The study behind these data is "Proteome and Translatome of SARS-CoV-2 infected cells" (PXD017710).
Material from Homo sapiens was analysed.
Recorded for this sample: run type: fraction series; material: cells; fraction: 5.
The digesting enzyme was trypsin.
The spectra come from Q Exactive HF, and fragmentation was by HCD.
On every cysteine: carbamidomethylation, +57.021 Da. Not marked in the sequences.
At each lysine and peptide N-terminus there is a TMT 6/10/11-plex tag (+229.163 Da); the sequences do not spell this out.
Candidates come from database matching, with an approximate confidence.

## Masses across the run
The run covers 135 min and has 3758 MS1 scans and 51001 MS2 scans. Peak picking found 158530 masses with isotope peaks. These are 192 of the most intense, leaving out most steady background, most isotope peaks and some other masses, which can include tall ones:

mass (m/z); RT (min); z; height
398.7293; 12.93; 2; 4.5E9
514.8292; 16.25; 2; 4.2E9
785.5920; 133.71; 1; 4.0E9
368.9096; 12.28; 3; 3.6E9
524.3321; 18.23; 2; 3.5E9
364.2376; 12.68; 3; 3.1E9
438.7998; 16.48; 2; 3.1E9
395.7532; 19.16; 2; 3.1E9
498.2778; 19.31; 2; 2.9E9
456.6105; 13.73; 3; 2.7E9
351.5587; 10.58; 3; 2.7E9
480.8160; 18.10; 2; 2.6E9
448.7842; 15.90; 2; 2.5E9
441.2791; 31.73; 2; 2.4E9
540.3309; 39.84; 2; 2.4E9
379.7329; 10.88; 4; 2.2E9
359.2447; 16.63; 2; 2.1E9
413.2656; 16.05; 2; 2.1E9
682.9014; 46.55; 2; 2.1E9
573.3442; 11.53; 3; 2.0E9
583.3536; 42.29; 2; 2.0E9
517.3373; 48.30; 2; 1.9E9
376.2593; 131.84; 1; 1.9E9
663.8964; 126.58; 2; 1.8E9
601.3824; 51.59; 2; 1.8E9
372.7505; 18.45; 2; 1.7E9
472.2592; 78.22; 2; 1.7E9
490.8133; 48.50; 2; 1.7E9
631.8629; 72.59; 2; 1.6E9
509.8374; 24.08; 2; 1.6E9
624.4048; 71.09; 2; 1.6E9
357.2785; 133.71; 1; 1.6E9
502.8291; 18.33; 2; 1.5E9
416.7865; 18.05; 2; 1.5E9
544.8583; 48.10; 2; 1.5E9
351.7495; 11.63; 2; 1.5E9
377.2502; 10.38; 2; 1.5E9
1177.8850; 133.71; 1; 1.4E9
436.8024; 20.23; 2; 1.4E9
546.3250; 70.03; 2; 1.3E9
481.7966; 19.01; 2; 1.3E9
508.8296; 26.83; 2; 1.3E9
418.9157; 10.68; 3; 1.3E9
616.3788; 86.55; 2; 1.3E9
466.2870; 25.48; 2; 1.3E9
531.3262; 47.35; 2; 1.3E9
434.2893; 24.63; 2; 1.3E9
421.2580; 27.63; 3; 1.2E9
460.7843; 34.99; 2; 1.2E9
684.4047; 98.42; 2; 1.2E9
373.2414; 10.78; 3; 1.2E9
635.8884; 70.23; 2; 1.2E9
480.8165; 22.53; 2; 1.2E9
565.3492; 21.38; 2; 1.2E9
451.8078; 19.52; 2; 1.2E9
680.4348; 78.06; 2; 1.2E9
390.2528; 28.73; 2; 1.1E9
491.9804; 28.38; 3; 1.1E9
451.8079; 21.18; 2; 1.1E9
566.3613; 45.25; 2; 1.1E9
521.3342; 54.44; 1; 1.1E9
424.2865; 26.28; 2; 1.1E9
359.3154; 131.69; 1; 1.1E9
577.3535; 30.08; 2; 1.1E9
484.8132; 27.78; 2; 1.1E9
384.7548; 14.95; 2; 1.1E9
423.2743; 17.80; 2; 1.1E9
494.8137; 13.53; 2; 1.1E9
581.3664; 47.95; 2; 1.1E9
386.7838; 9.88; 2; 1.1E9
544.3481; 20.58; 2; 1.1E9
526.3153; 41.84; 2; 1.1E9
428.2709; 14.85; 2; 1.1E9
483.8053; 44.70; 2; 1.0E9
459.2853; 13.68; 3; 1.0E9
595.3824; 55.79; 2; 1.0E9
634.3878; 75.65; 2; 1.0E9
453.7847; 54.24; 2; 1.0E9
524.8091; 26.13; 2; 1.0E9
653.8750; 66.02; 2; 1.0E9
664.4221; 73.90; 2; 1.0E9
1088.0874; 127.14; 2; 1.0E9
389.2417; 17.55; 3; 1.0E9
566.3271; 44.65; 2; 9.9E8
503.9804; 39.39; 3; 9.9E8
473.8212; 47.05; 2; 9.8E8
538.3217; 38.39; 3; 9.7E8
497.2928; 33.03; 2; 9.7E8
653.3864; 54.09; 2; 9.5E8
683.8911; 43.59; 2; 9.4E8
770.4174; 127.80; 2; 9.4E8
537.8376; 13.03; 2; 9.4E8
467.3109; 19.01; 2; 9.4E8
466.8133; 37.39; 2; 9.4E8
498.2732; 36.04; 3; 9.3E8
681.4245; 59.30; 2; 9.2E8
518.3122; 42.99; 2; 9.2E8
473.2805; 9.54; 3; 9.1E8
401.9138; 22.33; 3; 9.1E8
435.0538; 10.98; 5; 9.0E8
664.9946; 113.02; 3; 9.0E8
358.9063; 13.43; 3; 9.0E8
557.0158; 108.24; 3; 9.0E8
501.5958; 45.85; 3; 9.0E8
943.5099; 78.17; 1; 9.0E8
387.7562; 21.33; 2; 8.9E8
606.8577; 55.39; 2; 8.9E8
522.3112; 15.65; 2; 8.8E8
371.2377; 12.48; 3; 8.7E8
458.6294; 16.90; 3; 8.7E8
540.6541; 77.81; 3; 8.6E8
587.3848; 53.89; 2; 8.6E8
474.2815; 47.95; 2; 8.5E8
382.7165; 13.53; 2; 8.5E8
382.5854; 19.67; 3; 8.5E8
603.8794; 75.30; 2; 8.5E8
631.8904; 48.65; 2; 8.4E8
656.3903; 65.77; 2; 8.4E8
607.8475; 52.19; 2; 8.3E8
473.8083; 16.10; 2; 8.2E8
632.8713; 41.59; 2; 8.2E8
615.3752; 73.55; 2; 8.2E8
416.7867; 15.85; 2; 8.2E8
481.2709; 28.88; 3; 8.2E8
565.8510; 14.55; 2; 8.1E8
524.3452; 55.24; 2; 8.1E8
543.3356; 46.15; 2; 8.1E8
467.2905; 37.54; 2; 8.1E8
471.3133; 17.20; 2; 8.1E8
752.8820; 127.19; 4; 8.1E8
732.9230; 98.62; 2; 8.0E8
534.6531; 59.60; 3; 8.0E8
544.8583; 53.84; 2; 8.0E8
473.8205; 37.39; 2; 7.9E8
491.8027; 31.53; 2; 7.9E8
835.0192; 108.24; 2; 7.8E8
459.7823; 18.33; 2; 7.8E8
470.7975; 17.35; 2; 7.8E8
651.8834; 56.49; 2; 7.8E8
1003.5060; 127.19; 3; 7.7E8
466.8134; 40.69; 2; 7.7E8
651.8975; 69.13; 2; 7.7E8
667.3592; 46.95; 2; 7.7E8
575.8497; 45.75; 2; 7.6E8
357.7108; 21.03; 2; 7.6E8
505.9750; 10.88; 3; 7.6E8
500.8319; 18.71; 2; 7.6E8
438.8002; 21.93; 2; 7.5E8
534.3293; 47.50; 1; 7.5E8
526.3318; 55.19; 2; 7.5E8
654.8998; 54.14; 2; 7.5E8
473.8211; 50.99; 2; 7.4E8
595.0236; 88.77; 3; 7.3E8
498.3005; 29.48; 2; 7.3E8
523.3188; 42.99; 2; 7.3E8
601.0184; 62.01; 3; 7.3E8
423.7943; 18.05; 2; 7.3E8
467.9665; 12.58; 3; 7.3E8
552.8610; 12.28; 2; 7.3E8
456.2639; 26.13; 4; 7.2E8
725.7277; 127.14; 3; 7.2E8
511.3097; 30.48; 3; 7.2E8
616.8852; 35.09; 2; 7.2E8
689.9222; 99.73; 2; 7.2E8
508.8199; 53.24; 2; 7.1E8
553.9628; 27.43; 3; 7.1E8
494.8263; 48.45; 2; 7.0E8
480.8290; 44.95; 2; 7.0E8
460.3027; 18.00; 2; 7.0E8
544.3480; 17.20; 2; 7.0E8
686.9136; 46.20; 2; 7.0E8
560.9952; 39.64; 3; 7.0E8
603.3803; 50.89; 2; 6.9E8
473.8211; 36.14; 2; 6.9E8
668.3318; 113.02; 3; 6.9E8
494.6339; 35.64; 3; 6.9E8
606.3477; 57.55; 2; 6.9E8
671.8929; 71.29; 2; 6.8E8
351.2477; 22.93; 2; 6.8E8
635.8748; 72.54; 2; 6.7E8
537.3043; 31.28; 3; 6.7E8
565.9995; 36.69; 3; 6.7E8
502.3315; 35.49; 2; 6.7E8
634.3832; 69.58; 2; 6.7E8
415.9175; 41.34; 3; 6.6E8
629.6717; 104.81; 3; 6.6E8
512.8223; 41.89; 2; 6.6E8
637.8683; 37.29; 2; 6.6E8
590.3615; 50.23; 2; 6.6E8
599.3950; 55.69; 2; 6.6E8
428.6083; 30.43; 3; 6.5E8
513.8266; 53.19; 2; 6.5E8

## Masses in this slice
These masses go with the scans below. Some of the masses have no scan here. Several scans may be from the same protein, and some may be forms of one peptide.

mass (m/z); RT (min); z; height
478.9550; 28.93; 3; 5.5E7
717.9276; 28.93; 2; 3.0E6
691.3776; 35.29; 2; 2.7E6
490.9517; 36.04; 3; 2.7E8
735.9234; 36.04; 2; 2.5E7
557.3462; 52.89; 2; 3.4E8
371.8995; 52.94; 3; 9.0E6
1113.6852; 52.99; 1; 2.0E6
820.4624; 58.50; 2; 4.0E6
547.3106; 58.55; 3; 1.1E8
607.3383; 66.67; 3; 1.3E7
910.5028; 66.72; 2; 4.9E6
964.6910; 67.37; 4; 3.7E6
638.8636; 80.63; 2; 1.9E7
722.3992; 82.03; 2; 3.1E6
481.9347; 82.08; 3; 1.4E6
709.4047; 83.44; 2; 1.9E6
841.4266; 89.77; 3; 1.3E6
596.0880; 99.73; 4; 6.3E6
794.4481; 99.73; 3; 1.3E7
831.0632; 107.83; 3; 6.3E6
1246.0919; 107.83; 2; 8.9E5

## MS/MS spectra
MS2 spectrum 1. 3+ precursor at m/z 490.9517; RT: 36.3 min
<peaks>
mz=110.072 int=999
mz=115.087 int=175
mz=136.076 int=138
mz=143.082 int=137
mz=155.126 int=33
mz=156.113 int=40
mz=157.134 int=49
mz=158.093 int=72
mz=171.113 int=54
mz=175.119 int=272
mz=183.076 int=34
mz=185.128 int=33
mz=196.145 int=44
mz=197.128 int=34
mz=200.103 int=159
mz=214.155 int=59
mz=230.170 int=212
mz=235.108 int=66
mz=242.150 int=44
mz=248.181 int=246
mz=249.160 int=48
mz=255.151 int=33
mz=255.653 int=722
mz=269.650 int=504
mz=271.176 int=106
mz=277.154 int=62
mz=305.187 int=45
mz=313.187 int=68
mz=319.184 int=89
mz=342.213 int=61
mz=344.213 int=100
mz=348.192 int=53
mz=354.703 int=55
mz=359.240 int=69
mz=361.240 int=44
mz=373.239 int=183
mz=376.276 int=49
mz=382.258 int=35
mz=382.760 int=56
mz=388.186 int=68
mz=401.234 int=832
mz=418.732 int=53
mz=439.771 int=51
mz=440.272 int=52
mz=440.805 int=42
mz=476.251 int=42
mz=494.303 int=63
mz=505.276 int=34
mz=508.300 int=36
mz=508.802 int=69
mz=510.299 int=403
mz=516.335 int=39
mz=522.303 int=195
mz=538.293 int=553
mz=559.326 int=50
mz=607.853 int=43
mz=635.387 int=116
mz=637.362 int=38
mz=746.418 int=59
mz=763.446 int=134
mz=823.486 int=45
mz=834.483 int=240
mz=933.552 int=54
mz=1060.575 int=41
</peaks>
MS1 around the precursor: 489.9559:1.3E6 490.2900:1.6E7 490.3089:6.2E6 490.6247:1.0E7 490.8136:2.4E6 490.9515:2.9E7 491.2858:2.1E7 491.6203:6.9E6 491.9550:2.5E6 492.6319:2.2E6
Possible identities:
  GGGHVAQIYAIR (very high)
Assigned peaks:
y_1	175.12
y_3	359.24
y_4	522.30
y_5	635.39
y_6	763.45
y_7	834.48
y_8	933.55
b_2	344.21
b_3	401.23
b_4	538.29
b_4++	269.65
b_5	637.36
b_5++	319.18
b_6++	354.70
b_7++	418.73
y_1-NH3	158.09
y_2-NH3	271.18
y_3-NH3	342.21
y_4-NH3	505.28
y_6-NH3	746.42
a_3	373.24
a_4	510.30
AI-CO internal	157.13
VA internal	171.11
AI internal	185.13
AQ internal	200.10
QI-CO internal	214.16
YA internal	235.11
QI internal	242.15
IY-CO internal	249.16
IY internal	277.15
AQI internal	313.19
IYA internal	348.19
AQIY internal	476.25
H immonium	110.07
Y immonium	136.08
tag ion	230.17

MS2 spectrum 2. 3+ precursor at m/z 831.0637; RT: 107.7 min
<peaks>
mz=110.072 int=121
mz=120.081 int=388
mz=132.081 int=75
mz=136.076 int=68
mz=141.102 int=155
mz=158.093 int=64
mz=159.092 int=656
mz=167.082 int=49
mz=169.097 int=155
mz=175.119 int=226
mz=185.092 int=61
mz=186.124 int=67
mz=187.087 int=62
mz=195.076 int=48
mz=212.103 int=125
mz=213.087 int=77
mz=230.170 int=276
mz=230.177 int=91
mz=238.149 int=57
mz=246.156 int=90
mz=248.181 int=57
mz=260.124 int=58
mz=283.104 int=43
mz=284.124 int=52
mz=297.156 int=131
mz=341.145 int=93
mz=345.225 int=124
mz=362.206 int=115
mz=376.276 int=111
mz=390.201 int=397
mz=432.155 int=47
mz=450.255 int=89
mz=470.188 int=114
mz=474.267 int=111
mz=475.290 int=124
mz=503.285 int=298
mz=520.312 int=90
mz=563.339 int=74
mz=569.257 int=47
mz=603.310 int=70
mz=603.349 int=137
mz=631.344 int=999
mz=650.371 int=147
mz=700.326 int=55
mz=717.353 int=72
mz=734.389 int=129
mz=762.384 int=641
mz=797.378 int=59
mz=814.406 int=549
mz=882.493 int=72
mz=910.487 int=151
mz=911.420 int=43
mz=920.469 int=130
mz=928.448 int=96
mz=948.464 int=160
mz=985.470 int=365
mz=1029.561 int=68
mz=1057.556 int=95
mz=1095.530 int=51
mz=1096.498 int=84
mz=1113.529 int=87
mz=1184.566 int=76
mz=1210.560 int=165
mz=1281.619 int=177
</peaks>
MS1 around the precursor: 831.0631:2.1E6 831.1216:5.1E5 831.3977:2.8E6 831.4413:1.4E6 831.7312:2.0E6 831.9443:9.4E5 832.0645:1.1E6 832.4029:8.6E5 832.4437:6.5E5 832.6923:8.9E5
Possible identities:
  CIQMWFDPAQGNPNEEVAR (very high)
Assigned peaks:
y_1	175.12
y_2	246.16
y_3	345.23
y_4	474.27
y_5	603.31
y_6	717.35
y_7	814.41
y_8	928.45
y_9	985.47
y_10	1113.53
y_11	1184.57
y_12	1281.62
b_1	390.20
b_2	503.29
b_3	631.34
b_4	762.38
b_5	948.46
b_6	1095.53
b_7	1210.56
y_1-NH3	158.09
y_6-NH3	700.33
y_7-NH3	797.38
y_8-NH3	911.42
y_10-NH3	1096.50
a_1	362.21
a_2	475.29
a_3	603.35
a_4	734.39
a_5	920.47
PA-CO internal	141.10
PA internal	169.10
DP-CO internal	185.09
NP internal	212.10
DP internal	213.09
DPA internal	284.12
PAQ internal	297.16
PNE internal	341.15
PNEE internal	470.19
PNEEV internal	569.26
F immonium	120.08
W immonium	159.09
tag ion	230.17

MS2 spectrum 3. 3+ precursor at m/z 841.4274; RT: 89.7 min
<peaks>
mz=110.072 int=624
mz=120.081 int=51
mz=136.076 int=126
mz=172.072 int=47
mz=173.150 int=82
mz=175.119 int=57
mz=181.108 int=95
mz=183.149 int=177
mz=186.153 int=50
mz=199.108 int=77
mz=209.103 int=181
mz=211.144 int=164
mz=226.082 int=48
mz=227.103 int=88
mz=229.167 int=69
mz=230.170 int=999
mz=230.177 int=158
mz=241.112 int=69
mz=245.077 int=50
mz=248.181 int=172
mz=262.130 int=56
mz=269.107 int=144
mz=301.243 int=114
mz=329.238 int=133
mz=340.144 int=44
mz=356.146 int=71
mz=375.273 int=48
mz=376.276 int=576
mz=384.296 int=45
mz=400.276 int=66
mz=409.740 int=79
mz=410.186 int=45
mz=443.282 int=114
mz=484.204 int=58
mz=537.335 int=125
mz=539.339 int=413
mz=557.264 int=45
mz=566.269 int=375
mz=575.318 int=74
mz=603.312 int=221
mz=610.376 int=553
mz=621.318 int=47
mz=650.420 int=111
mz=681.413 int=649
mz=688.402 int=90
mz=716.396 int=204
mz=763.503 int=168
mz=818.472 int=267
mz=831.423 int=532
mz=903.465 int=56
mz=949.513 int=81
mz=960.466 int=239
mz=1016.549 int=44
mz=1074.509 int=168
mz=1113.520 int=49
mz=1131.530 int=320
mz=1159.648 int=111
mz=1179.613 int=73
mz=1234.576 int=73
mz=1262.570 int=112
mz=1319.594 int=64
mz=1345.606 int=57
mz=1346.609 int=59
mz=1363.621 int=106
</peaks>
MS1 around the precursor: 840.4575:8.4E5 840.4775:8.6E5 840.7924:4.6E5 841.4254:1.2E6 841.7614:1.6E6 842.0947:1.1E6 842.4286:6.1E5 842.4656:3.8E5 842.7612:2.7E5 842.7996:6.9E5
Possible identities:
  VNCLDENGMTPLMHAAYK (very high)
Assigned peaks:
y_1	376.28
y_2	539.34
y_3	610.38
y_4	681.41
y_5	818.47
y_5++	409.74
y_6	949.51
y_8	1159.65
b_1	329.24
b_2	443.28
b_3	603.31
b_4	716.40
b_5	831.42
b_6	960.47
b_7	1074.51
b_8	1131.53
b_9	1262.57
b_10	1363.62
b_8-H2O	1113.52
b_10-H2O	1345.61
a_1	301.24
a_3	575.32
a_4	688.40
a_9	1234.58
NG internal	172.07
HA-CO internal	181.11
PL-CO internal	183.15
TP internal	199.11
HA internal	209.10
PL internal	211.14
MH-CO internal	241.11
DE internal	245.08
MH internal	269.11
MHA internal	340.14
PLMHAA internal	621.32
H immonium	110.07
Y immonium	136.08
tag ion	230.17
b_10-H2O isotope	1346.61

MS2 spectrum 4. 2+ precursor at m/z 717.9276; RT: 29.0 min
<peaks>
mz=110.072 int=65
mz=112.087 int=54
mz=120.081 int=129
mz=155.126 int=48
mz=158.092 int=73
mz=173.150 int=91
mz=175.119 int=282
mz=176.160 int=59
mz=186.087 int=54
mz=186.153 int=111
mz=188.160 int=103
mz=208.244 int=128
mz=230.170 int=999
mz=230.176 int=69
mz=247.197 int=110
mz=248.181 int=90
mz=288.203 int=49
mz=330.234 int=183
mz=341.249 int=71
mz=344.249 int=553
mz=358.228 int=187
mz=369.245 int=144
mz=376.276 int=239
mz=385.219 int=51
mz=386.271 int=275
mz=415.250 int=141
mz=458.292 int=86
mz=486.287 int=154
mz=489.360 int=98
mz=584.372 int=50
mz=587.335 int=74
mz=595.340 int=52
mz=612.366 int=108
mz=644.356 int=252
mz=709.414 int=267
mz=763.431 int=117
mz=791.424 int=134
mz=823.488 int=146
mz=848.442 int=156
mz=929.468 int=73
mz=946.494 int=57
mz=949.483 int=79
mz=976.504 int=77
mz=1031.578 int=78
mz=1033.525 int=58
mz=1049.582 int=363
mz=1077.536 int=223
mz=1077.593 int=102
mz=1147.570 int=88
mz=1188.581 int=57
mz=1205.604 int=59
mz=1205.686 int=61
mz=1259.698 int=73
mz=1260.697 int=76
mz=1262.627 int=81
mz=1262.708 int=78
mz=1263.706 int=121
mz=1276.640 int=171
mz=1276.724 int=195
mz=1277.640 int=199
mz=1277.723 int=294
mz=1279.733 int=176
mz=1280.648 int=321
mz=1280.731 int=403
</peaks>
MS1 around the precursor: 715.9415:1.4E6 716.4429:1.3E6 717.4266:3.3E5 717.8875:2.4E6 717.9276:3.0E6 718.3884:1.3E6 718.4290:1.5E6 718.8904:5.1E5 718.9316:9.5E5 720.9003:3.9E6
Possible identities:
  RPEGYNLK (high)
Assigned peaks:
y_1	376.28
y_2	489.36
y_5	823.49
y_7	1049.58
b_1	386.27
b_3	612.37
b_6	946.49
y_7-H2O	1031.58
b_3-NH3	595.34
b_6-NH3	929.47
a_3	584.37
parent-NH3++	709.41
R-NH3 immonium	112.09
tag ion	230.17
Probable second peptide in the scan: QGATGFGQGNIR, 2+, precursor 717.89. Ions: y_1 175.12, y_2 288.20, b_2 415.25, b_3 486.29, b_4 587.34, b_5 644.36, b_6 791.42, b_7 848.44, y_9 949.48, b_8 976.50, b_9 1033.53, y_11 1077.54, b_10 1147.57

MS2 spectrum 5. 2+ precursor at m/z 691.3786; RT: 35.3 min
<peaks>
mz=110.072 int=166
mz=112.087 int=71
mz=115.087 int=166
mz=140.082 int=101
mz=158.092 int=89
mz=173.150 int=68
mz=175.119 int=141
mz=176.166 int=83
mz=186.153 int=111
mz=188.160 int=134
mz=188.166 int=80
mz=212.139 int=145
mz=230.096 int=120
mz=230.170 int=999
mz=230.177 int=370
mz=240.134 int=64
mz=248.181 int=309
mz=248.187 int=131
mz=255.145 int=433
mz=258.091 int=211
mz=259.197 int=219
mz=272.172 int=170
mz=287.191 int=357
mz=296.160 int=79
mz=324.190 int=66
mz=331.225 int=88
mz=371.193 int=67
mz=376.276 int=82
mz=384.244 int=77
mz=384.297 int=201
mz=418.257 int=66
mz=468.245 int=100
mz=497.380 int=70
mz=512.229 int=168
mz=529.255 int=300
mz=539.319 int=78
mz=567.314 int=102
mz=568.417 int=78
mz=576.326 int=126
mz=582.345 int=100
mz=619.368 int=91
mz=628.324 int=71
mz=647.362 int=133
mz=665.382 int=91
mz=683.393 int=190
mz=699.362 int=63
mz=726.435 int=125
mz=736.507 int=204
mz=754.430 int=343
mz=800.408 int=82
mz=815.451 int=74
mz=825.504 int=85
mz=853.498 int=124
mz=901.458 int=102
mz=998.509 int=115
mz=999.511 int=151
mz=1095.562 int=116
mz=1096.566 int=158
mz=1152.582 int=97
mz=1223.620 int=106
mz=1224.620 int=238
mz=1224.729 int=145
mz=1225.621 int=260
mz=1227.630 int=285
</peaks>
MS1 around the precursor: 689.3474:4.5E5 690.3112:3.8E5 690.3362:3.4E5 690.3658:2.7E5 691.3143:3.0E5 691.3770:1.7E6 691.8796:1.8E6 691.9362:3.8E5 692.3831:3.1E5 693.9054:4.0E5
Possible identities:
  GPPTTAVPCPR (very high)
Assigned peaks:
y_1	175.12
y_2	272.17
y_4	529.26
y_5	628.32
y_6	699.36
y_7	800.41
y_8	901.46
y_9	998.51
y_10	1095.56
b_1	287.19
b_2	384.24
b_4	582.35
b_5	683.39
b_6	754.43
b_7	853.50
y_1-NH3	158.09
y_2-NH3	255.15
y_4-NH3	512.23
b_5-H2O	665.38
a_1	259.20
a_6	726.44
a_7	825.50
PPT internal	296.16
PTTA internal	371.19
PPTTA internal	468.25
PPTTAV internal	567.31
R-NH3 immonium	112.09
tag ion	230.17
y_10 isotope	1096.57

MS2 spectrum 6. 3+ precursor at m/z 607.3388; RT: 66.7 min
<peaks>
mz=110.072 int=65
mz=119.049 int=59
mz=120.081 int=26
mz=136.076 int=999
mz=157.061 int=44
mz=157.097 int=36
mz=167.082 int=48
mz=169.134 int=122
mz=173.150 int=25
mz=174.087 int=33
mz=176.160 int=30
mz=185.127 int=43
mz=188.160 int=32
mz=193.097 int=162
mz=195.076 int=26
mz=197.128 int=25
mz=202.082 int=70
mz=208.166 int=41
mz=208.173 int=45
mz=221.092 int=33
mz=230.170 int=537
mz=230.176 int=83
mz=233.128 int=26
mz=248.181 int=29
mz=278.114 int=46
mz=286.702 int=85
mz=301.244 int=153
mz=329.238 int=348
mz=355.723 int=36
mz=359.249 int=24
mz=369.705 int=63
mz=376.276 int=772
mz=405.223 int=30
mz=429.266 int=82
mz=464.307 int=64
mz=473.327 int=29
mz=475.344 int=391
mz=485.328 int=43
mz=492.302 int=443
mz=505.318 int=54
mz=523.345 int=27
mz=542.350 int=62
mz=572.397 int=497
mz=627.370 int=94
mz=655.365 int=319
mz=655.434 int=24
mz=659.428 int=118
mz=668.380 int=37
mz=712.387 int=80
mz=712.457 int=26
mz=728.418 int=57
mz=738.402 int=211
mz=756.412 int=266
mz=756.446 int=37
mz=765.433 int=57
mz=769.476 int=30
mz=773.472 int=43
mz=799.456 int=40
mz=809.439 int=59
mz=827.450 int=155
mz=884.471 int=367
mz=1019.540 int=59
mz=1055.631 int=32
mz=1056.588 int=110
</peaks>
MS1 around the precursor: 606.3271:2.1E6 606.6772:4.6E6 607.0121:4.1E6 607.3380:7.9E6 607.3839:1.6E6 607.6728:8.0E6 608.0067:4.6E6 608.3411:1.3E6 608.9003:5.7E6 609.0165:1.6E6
Possible identities:
  VYYTAGYNSPVK (very high)
Assigned peaks:
y_1	376.28
y_2	475.34
y_3	572.40
y_3++	286.70
y_4	659.43
y_5	773.47
b_1	329.24
b_2	492.30
b_3	655.37
b_4	756.41
b_5	827.45
b_6	884.47
y_1-NH3	359.25
y_5-NH3	756.45
b_4-H2O	738.40
b_5-H2O	809.44
a_1	301.24
a_2	464.31
a_3	627.37
a_4	728.42
a_5	799.46
PV-CO internal	169.13
NS-CO internal	174.09
GY-CO internal	193.10
PV internal	197.13
NS internal	202.08
GY internal	221.09
YN internal	278.11
Y immonium	136.08
tag ion	230.17

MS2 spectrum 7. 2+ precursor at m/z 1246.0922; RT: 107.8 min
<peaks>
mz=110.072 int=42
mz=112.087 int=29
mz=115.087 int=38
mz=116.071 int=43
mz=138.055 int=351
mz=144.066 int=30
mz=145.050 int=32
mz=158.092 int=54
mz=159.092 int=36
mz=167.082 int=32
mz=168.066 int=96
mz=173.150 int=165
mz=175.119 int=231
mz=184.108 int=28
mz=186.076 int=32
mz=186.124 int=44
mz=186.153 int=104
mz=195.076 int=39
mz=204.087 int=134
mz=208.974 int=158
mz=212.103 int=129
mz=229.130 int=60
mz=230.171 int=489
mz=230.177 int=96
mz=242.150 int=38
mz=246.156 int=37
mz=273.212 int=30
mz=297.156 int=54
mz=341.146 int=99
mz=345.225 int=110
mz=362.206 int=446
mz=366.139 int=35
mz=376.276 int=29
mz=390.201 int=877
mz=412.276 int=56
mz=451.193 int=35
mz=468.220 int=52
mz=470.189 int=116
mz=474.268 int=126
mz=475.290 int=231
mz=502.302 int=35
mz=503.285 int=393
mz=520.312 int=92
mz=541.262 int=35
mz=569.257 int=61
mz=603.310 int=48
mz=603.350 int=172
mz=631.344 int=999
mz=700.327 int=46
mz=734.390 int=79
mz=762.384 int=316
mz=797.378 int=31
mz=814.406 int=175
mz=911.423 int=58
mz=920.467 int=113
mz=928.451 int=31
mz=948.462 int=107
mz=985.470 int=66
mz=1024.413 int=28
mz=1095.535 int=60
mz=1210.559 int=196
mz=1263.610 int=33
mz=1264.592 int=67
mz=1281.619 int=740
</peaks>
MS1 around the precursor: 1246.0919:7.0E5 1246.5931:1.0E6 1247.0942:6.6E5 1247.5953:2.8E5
Same neutral mass as scan 2, in a different charge state and at about the same time. Shared peaks include that scan's y_2, y_3, y_4, y_5, y_7, y_8, y_9 and y_12.
Possible identities:
  CIQMWFDPAQGNPNEEVAR (very high)
Assigned peaks:
y_1	175.12
y_2	246.16
y_3	345.23
y_4	474.27
y_5	603.31
y_7	814.41
y_8	928.45
y_9	985.47
y_12	1281.62
b_1	390.20
b_2	503.29
b_3	631.34
b_4	762.38
b_5	948.46
b_6	1095.54
b_7	1210.56
y_1-NH3	158.09
y_2-NH3	229.13
y_6-NH3	700.33
y_7-NH3	797.38
y_8-NH3	911.42
y_12-H2O	1263.61
y_12-NH3	1264.59
a_1	362.21
a_2	475.29
a_3	603.35
a_4	734.39
a_5	920.47
NP-CO internal	184.11
NP internal	212.10
IQ internal	242.15
PAQ internal	297.16
PNE internal	341.15
PAQGN internal	468.22
PNEE internal	470.19
PNEEV internal	569.26
R-NH3 immonium	112.09
W immonium	159.09
tag ion	230.17

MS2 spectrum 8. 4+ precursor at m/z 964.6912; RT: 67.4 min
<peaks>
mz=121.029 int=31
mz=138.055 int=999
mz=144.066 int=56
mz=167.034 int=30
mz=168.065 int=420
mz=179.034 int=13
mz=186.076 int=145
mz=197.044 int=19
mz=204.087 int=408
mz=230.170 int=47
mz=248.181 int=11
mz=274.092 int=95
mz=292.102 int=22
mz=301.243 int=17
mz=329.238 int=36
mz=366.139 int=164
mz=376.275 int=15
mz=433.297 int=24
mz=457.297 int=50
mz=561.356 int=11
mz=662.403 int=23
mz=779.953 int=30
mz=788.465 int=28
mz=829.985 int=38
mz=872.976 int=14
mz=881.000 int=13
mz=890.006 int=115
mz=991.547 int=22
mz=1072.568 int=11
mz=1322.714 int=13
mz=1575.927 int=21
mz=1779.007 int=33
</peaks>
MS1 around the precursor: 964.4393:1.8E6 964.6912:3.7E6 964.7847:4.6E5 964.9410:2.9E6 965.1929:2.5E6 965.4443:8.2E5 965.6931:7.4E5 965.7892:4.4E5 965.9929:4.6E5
Possible identities:
  VQPFN[Glycan:HexNAc5Hex6NeuAc1]VTQGK via the M+1 peak (high)
Assigned peaks:
y_1	376.28
y_2	433.30
y_3	561.36
y_4	662.40
b_1	329.24
b_2	457.30
a_1	301.24
HexNAc fragment oxonium	138.06
HexNAc fragment oxonium	144.07
HexNAc-2H2O oxonium	168.07
HexNAc-H2O oxonium	186.08
HexNAc oxonium	204.09
NeuAc-H2O oxonium	274.09
NeuAc oxonium	292.10
HexHexNAc oxonium	366.14
Y0++	788.47
Y1++	890.01
Y2++	991.55
Y3++	1072.57
Y0	1575.93
Y1	1779.01
tag ion	230.17

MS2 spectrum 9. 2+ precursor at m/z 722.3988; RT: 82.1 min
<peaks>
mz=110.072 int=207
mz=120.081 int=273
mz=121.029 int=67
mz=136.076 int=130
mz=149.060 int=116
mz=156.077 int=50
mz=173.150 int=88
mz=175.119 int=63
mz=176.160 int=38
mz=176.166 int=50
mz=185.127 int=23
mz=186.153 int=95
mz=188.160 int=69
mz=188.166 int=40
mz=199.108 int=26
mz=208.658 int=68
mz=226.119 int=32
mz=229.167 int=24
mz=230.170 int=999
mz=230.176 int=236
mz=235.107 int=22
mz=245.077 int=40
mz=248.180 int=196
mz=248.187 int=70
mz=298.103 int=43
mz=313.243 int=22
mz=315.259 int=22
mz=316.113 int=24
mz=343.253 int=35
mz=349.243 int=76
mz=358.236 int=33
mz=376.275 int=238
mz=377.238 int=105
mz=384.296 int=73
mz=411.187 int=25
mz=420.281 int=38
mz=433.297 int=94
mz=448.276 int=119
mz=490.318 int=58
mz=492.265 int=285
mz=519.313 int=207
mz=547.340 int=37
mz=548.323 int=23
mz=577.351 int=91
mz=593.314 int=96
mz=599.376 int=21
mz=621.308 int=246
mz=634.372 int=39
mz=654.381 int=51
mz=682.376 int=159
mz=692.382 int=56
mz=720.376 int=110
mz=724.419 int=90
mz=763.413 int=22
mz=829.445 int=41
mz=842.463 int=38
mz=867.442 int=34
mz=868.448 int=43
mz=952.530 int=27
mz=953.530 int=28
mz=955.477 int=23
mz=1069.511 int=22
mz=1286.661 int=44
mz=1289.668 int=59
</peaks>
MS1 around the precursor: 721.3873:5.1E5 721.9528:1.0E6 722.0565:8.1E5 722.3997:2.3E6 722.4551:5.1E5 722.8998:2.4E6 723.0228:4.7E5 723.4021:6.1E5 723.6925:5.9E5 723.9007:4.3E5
Possible identities:
  FDEVFSNK (very high)
Assigned peaks:
y_1	376.28
y_2	490.32
y_3	577.35
y_4	724.42
y_6	952.53
b_1	377.24
b_2	492.27
b_3	621.31
b_4	720.38
b_5	867.44
a_1	349.24
a_3	593.31
a_4	692.38
F immonium	120.08
tag ion	230.17
y_6 isotope	953.53

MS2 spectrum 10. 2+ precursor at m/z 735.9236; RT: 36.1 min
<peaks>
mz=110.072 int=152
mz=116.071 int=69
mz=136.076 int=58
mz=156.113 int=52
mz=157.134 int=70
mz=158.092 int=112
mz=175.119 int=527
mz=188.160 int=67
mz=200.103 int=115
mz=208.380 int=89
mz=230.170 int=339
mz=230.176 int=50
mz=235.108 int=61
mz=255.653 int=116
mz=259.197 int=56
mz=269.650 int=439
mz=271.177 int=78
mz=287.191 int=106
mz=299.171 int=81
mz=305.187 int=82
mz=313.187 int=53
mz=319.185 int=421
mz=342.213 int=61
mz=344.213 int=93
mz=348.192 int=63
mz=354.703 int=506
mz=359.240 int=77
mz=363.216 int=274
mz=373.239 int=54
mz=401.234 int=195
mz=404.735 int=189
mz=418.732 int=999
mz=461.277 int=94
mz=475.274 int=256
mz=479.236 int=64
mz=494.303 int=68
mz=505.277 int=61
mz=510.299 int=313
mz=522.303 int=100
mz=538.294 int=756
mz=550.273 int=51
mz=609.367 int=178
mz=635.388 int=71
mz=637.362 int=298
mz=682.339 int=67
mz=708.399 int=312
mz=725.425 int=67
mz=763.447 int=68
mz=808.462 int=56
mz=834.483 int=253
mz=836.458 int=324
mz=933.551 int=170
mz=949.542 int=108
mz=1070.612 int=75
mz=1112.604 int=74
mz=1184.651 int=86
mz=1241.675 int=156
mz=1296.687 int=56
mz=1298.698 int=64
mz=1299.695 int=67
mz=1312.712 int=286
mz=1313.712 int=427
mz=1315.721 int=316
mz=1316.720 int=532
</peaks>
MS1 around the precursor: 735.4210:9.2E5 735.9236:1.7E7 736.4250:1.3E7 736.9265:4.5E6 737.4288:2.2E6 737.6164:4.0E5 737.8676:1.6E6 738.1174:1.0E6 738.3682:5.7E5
Same neutral mass as scan 1, in a different charge state and at about the same time. The peaks in common include that scan's b_7++, y_1, y_3, y_4, y_5, y_6, y_7 and y_8.
Possible identities:
  GGGHVAQIYAIR (very high)
Assigned peaks:
y_1	175.12
y_3	359.24
y_4	522.30
y_5	635.39
y_6	763.45
y_7	834.48
y_8	933.55
y_9	1070.61
y_11	1184.65
b_1	287.19
b_2	344.21
b_3	401.23
b_4	538.29
b_5	637.36
b_6	708.40
b_6++	354.70
b_7	836.46
b_7++	418.73
b_8	949.54
b_8++	475.27
b_9	1112.60
y_1-NH3	158.09
y_2-NH3	271.18
y_3-NH3	342.21
y_4-NH3	505.28
a_1	259.20
a_3	373.24
a_4	510.30
a_5	609.37
a_7	808.46
AQ internal	200.10
YA internal	235.11
VAQ internal	299.17
AQI internal	313.19
IYA internal	348.19
IYAI internal	461.28
H immonium	110.07
Y immonium	136.08
tag ion	230.17

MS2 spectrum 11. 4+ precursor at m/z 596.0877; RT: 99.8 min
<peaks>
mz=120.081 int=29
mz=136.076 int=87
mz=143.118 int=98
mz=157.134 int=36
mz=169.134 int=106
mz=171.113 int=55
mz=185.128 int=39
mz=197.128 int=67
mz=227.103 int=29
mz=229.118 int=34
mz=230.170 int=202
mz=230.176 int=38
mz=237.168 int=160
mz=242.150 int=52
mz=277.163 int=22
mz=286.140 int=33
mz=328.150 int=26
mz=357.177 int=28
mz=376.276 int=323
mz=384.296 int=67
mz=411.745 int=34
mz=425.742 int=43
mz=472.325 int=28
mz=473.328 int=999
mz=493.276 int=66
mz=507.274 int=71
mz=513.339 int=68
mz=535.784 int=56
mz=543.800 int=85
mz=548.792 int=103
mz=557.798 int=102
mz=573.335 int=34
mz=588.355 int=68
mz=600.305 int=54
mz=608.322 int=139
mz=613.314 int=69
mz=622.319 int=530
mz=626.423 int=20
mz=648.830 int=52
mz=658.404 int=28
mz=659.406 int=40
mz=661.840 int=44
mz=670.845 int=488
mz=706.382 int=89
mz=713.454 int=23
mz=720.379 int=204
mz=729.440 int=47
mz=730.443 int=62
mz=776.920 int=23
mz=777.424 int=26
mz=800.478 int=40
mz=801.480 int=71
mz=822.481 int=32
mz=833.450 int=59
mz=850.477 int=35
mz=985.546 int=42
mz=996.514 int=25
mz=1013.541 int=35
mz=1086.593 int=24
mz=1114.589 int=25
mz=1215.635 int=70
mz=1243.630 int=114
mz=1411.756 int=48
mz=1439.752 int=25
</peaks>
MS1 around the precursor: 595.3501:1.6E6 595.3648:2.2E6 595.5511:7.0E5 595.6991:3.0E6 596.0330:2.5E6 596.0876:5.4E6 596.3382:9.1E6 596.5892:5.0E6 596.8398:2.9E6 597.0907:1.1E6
Possible identities:
  RFGPYYTEPVIAGLDPK (very high)
Assigned peaks:
y_1	376.28
y_2	473.33
y_2++	237.17
y_3	588.36
b_5	850.48
b_5++	425.74
b_6	1013.54
b_6++	507.27
b_7	1114.59
b_7++	557.80
b_8	1243.63
b_8++	622.32
b_9++	670.85
b_10	1439.75
b_10++	720.38
b_11++	776.92
b_3-NH3	573.34
b_5-NH3	833.45
b_6-NH3	996.51
b_7-H2O++	548.79
b_8-H2O++	613.31
b_9-H2O++	661.84
a_5	822.48
a_6	985.55
a_7	1086.59
a_8	1215.64
a_10	1411.76
GL-CO internal	143.12
IA-CO internal	157.13
PV-CO internal	169.13
GL internal	171.11
IA internal	185.13
PV internal	197.13
EP internal	227.10
LD internal	229.12
IAG internal	242.15
GLD internal	286.14
TEP internal	328.15
AGLD internal	357.18
F immonium	120.08
Y immonium	136.08
tag ion	230.17
b_11++ isotope	777.42

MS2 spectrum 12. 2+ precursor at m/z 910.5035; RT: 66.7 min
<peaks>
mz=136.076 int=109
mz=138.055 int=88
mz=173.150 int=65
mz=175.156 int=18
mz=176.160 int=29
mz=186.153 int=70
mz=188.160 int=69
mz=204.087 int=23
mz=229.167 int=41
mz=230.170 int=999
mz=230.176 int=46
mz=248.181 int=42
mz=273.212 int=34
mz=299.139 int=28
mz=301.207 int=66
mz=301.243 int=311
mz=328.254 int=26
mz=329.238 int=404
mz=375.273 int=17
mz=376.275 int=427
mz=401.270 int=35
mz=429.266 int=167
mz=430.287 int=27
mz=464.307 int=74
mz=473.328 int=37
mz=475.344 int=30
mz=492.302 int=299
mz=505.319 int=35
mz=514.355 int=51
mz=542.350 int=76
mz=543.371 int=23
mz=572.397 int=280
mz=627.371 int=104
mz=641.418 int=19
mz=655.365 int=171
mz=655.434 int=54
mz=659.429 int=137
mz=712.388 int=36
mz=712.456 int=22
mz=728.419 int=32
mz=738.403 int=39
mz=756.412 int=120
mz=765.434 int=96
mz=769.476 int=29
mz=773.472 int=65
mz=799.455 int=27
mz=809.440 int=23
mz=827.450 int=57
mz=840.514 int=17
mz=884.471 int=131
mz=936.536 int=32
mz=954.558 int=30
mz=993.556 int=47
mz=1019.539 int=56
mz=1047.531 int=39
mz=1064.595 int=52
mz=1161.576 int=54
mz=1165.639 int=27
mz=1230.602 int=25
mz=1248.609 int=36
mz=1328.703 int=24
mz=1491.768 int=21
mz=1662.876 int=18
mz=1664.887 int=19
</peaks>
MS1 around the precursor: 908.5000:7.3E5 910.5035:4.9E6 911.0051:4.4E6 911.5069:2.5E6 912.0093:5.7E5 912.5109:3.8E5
Same neutral mass as scan 6, at another charge and at about the same time. Shared peaks include scan 6's b_4, b_5, b_6, y_1, y_2, y_3, y_4 and y_5.
Possible identities:
  VYYTAGYNSPVK (very high)
Assigned peaks:
y_1	376.28
y_2	475.34
y_3	572.40
y_4	659.43
y_5	773.47
y_6	936.54
y_7	993.56
y_8	1064.60
y_9	1165.64
y_10	1328.70
y_11	1491.77
b_1	329.24
b_2	492.30
b_3	655.37
b_4	756.41
b_5	827.45
b_6	884.47
b_7	1047.53
b_8	1161.58
b_9	1248.61
y_4-H2O	641.42
b_4-H2O	738.40
b_5-H2O	809.44
b_9-H2O	1230.60
a_1	301.24
a_2	464.31
a_3	627.37
a_4	728.42
a_5	799.46
a_7	1019.54
Y immonium	136.08
tag ion	230.17

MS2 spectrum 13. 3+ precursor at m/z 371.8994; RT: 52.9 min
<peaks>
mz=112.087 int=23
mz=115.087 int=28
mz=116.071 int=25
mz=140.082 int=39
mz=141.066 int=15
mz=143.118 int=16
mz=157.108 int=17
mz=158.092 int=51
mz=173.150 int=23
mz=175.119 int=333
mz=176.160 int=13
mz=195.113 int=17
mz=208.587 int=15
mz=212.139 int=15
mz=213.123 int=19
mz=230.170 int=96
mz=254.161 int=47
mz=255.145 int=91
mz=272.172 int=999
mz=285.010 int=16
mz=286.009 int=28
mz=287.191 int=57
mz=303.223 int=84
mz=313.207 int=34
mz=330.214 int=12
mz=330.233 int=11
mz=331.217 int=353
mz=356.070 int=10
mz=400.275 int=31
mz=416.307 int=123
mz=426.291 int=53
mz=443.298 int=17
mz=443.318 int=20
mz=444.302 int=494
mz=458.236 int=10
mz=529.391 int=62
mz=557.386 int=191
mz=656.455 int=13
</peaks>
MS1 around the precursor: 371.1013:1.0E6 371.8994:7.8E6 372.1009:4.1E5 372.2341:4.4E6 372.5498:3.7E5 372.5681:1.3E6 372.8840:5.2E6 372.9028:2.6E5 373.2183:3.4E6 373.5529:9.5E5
Possible identities:
  TLLVADPR (very high)
Assigned peaks:
y_1	175.12
y_2	272.17
y_4	458.24
b_1	331.22
b_2	444.30
b_3	557.39
b_4	656.46
y_1-H2O	157.11
y_1-NH3	158.09
y_2-H2O	254.16
y_2-NH3	255.15
b_2-H2O	426.29
a_1	303.22
a_2	416.31
a_3	529.39
R-NH3 immonium	112.09
tag ion	230.17

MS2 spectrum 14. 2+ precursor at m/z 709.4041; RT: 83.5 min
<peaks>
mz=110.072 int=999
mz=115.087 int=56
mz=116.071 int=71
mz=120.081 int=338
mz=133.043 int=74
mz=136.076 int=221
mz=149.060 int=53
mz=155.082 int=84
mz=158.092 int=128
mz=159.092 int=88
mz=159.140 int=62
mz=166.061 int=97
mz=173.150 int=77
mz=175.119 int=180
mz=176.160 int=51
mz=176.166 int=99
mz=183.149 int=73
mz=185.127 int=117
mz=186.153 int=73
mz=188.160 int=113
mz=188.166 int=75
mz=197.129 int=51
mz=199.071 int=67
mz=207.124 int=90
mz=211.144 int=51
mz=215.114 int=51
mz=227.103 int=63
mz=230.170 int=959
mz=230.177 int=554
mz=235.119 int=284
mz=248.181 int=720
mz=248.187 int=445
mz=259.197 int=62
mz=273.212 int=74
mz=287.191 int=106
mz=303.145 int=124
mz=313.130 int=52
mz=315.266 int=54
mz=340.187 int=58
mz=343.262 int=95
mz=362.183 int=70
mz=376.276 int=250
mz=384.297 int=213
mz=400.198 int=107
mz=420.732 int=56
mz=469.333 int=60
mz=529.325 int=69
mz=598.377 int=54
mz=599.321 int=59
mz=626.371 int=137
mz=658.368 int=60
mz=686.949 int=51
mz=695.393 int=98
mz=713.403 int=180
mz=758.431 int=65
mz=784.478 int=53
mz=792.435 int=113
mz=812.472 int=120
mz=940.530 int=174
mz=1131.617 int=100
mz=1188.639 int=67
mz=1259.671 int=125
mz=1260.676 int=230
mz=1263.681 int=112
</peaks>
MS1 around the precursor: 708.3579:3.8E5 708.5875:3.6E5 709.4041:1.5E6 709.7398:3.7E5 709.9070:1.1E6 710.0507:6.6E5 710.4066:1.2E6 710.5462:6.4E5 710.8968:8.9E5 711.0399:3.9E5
Possible identities:
  GPLQ[Deamidated]SVQVFGR (very high)
Assigned peaks:
y_1	175.12
y_7	792.44
y_10	1131.62
b_1	287.19
b_4	626.37
b_5	713.40
b_6	812.47
b_7	940.53
y_1-NH3	158.09
y_2-NH3	215.11
y_3-NH3	362.18
b_5-H2O	695.39
a_1	259.20
a_3	469.33
a_4	598.38
a_6	784.48
F immonium	120.08
tag ion	230.17

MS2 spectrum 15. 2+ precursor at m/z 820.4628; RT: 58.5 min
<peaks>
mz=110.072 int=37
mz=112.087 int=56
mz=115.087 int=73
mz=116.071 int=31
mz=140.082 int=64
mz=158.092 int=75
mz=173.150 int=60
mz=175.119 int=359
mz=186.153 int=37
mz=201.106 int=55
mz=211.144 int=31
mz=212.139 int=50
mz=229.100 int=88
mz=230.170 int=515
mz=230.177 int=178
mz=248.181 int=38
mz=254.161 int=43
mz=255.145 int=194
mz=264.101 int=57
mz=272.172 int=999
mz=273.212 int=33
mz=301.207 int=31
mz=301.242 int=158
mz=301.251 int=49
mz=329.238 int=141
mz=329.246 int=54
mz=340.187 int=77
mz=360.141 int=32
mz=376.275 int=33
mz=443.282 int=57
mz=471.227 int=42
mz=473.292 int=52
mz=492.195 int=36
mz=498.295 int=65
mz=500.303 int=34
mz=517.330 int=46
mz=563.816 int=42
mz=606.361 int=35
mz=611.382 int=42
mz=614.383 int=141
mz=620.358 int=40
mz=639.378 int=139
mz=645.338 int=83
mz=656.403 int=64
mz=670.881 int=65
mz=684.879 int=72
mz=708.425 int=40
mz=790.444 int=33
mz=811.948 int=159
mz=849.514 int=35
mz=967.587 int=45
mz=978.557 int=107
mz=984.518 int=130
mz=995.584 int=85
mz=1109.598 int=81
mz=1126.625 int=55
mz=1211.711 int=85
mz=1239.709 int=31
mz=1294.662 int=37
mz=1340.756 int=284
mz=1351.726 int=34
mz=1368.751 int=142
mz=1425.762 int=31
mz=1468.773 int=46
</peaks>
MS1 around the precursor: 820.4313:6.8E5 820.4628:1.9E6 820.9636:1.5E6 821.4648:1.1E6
Possible identities:
  VNGRPLEMIEPR (very high)
Assigned peaks:
y_1	175.12
y_2	272.17
y_5	645.34
y_8	984.52
b_1	329.24
b_2	443.28
b_3	500.30
b_4	656.40
b_7	995.58
b_7++	498.30
b_8	1126.63
b_8++	563.82
b_9	1239.71
b_9++	620.36
b_10	1368.75
b_10++	684.88
y_1-NH3	158.09
y_2-H2O	254.16
y_2-NH3	255.15
y_11-NH3	1294.66
b_4-NH3	639.38
b_6-NH3	849.51
b_7-NH3	978.56
b_8-NH3	1109.60
b_10-NH3	1351.73
a_1	301.24
a_7	967.59
a_9	1211.71
a_10	1340.76
parent-NH3++	811.95
PL internal	211.14
PLE internal	340.19
PLEM internal	471.23
R-NH3 immonium	112.09
tag ion	230.17

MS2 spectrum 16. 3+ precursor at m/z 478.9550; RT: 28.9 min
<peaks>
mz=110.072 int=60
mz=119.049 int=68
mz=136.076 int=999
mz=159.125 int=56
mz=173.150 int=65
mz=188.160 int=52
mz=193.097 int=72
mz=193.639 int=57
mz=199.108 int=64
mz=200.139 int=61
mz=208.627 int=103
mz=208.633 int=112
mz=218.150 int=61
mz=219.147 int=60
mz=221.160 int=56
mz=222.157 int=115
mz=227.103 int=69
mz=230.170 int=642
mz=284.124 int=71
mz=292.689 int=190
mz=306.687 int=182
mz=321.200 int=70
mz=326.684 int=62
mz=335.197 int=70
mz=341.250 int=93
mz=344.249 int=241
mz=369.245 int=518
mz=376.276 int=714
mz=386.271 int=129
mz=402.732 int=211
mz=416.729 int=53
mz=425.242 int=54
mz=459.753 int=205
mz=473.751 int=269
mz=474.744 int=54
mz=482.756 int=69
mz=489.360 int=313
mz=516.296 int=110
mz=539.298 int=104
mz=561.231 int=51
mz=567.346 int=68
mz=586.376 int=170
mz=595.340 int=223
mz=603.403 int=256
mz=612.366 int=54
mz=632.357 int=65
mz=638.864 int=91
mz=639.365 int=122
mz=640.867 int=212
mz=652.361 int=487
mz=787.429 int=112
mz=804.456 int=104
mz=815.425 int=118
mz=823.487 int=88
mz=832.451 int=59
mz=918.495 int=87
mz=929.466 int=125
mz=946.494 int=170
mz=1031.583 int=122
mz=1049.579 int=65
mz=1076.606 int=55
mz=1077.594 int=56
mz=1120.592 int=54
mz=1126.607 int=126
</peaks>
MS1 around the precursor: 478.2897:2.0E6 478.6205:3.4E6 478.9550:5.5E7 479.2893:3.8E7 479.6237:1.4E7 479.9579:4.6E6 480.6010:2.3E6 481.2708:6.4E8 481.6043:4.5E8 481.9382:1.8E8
Same neutral mass as scan 4, in a different charge state and at about the same time. The peaks in common include that scan's b_1, b_3, b_6, y_1, y_2, y_5 and y_7.
Possible identities:
  RPEGYNLK (very high)
Assigned peaks:
y_1	376.28
y_2	489.36
y_3	603.40
y_5	823.49
y_7	1049.58
b_1	386.27
b_1++	193.64
b_3	612.37
b_3++	306.69
b_4++	335.20
b_5	832.45
b_5++	416.73
b_6	946.49
b_6++	473.75
y_3-NH3	586.38
b_3-NH3	595.34
b_4-NH3	652.36
b_4-NH3++	326.68
b_5-NH3	815.43
b_6-NH3	929.47
a_5	804.46
a_6	918.50
PE-CO internal	199.11
PE internal	227.10
PEG internal	284.12
PEGYN internal	561.23
Y immonium	136.08
tag ion	230.17

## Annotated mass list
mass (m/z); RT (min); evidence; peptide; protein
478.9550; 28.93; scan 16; RPEGYNLK; PPP2R2A (or a close relative)
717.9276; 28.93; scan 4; RPEGYNLK; PPP2R2A (or a close relative)
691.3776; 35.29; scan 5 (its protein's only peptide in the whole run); GPPTTAVPCPR; FAM8A1 (rests on one peptide)
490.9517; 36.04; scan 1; GGGHVAQIYAIR; RPS16
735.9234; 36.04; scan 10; GGGHVAQIYAIR; RPS16
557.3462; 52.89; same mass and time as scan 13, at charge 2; TLLVADPR; RPS16
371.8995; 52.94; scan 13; TLLVADPR; RPS16
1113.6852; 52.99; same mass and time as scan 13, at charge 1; TLLVADPR; RPS16
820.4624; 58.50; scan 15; VNGRPLEMIEPR; RPS16
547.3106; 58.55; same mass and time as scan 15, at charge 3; VNGRPLEMIEPR; RPS16
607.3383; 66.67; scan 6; VYYTAGYNSPVK; HEBP2
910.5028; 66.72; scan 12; VYYTAGYNSPVK; HEBP2
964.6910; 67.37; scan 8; VQPFN[Glycan:HexNAc5Hex6NeuAc1]VTQGK via the M+1 peak; LAMP2
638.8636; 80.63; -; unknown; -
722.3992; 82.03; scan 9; FDEVFSNK; WAPL
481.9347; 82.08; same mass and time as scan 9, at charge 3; FDEVFSNK; WAPL
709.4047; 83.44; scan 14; GPLQ[Deamidated]SVQVFGR; RPS16
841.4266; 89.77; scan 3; VNCLDENGMTPLMHAAYK; ANKMY2
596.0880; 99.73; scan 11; RFGPYYTEPVIAGLDPK; PSMB3
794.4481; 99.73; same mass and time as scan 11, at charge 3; RFGPYYTEPVIAGLDPK; PSMB3
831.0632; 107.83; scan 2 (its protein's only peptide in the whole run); CIQMWFDPAQGNPNEEVAR; FOLR1 (rests on one peptide)
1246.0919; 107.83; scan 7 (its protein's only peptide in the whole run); CIQMWFDPAQGNPNEEVAR; FOLR1 (rests on one peptide)

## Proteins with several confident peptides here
- Scans 1, 10, 13, 14 and 15: 4 peptides of Small ribosomal subunit protein uS9 (RPS16, P62249). These scans cover residues 5-15, 34-45, 74-85 and 118-125 of its 146 residues.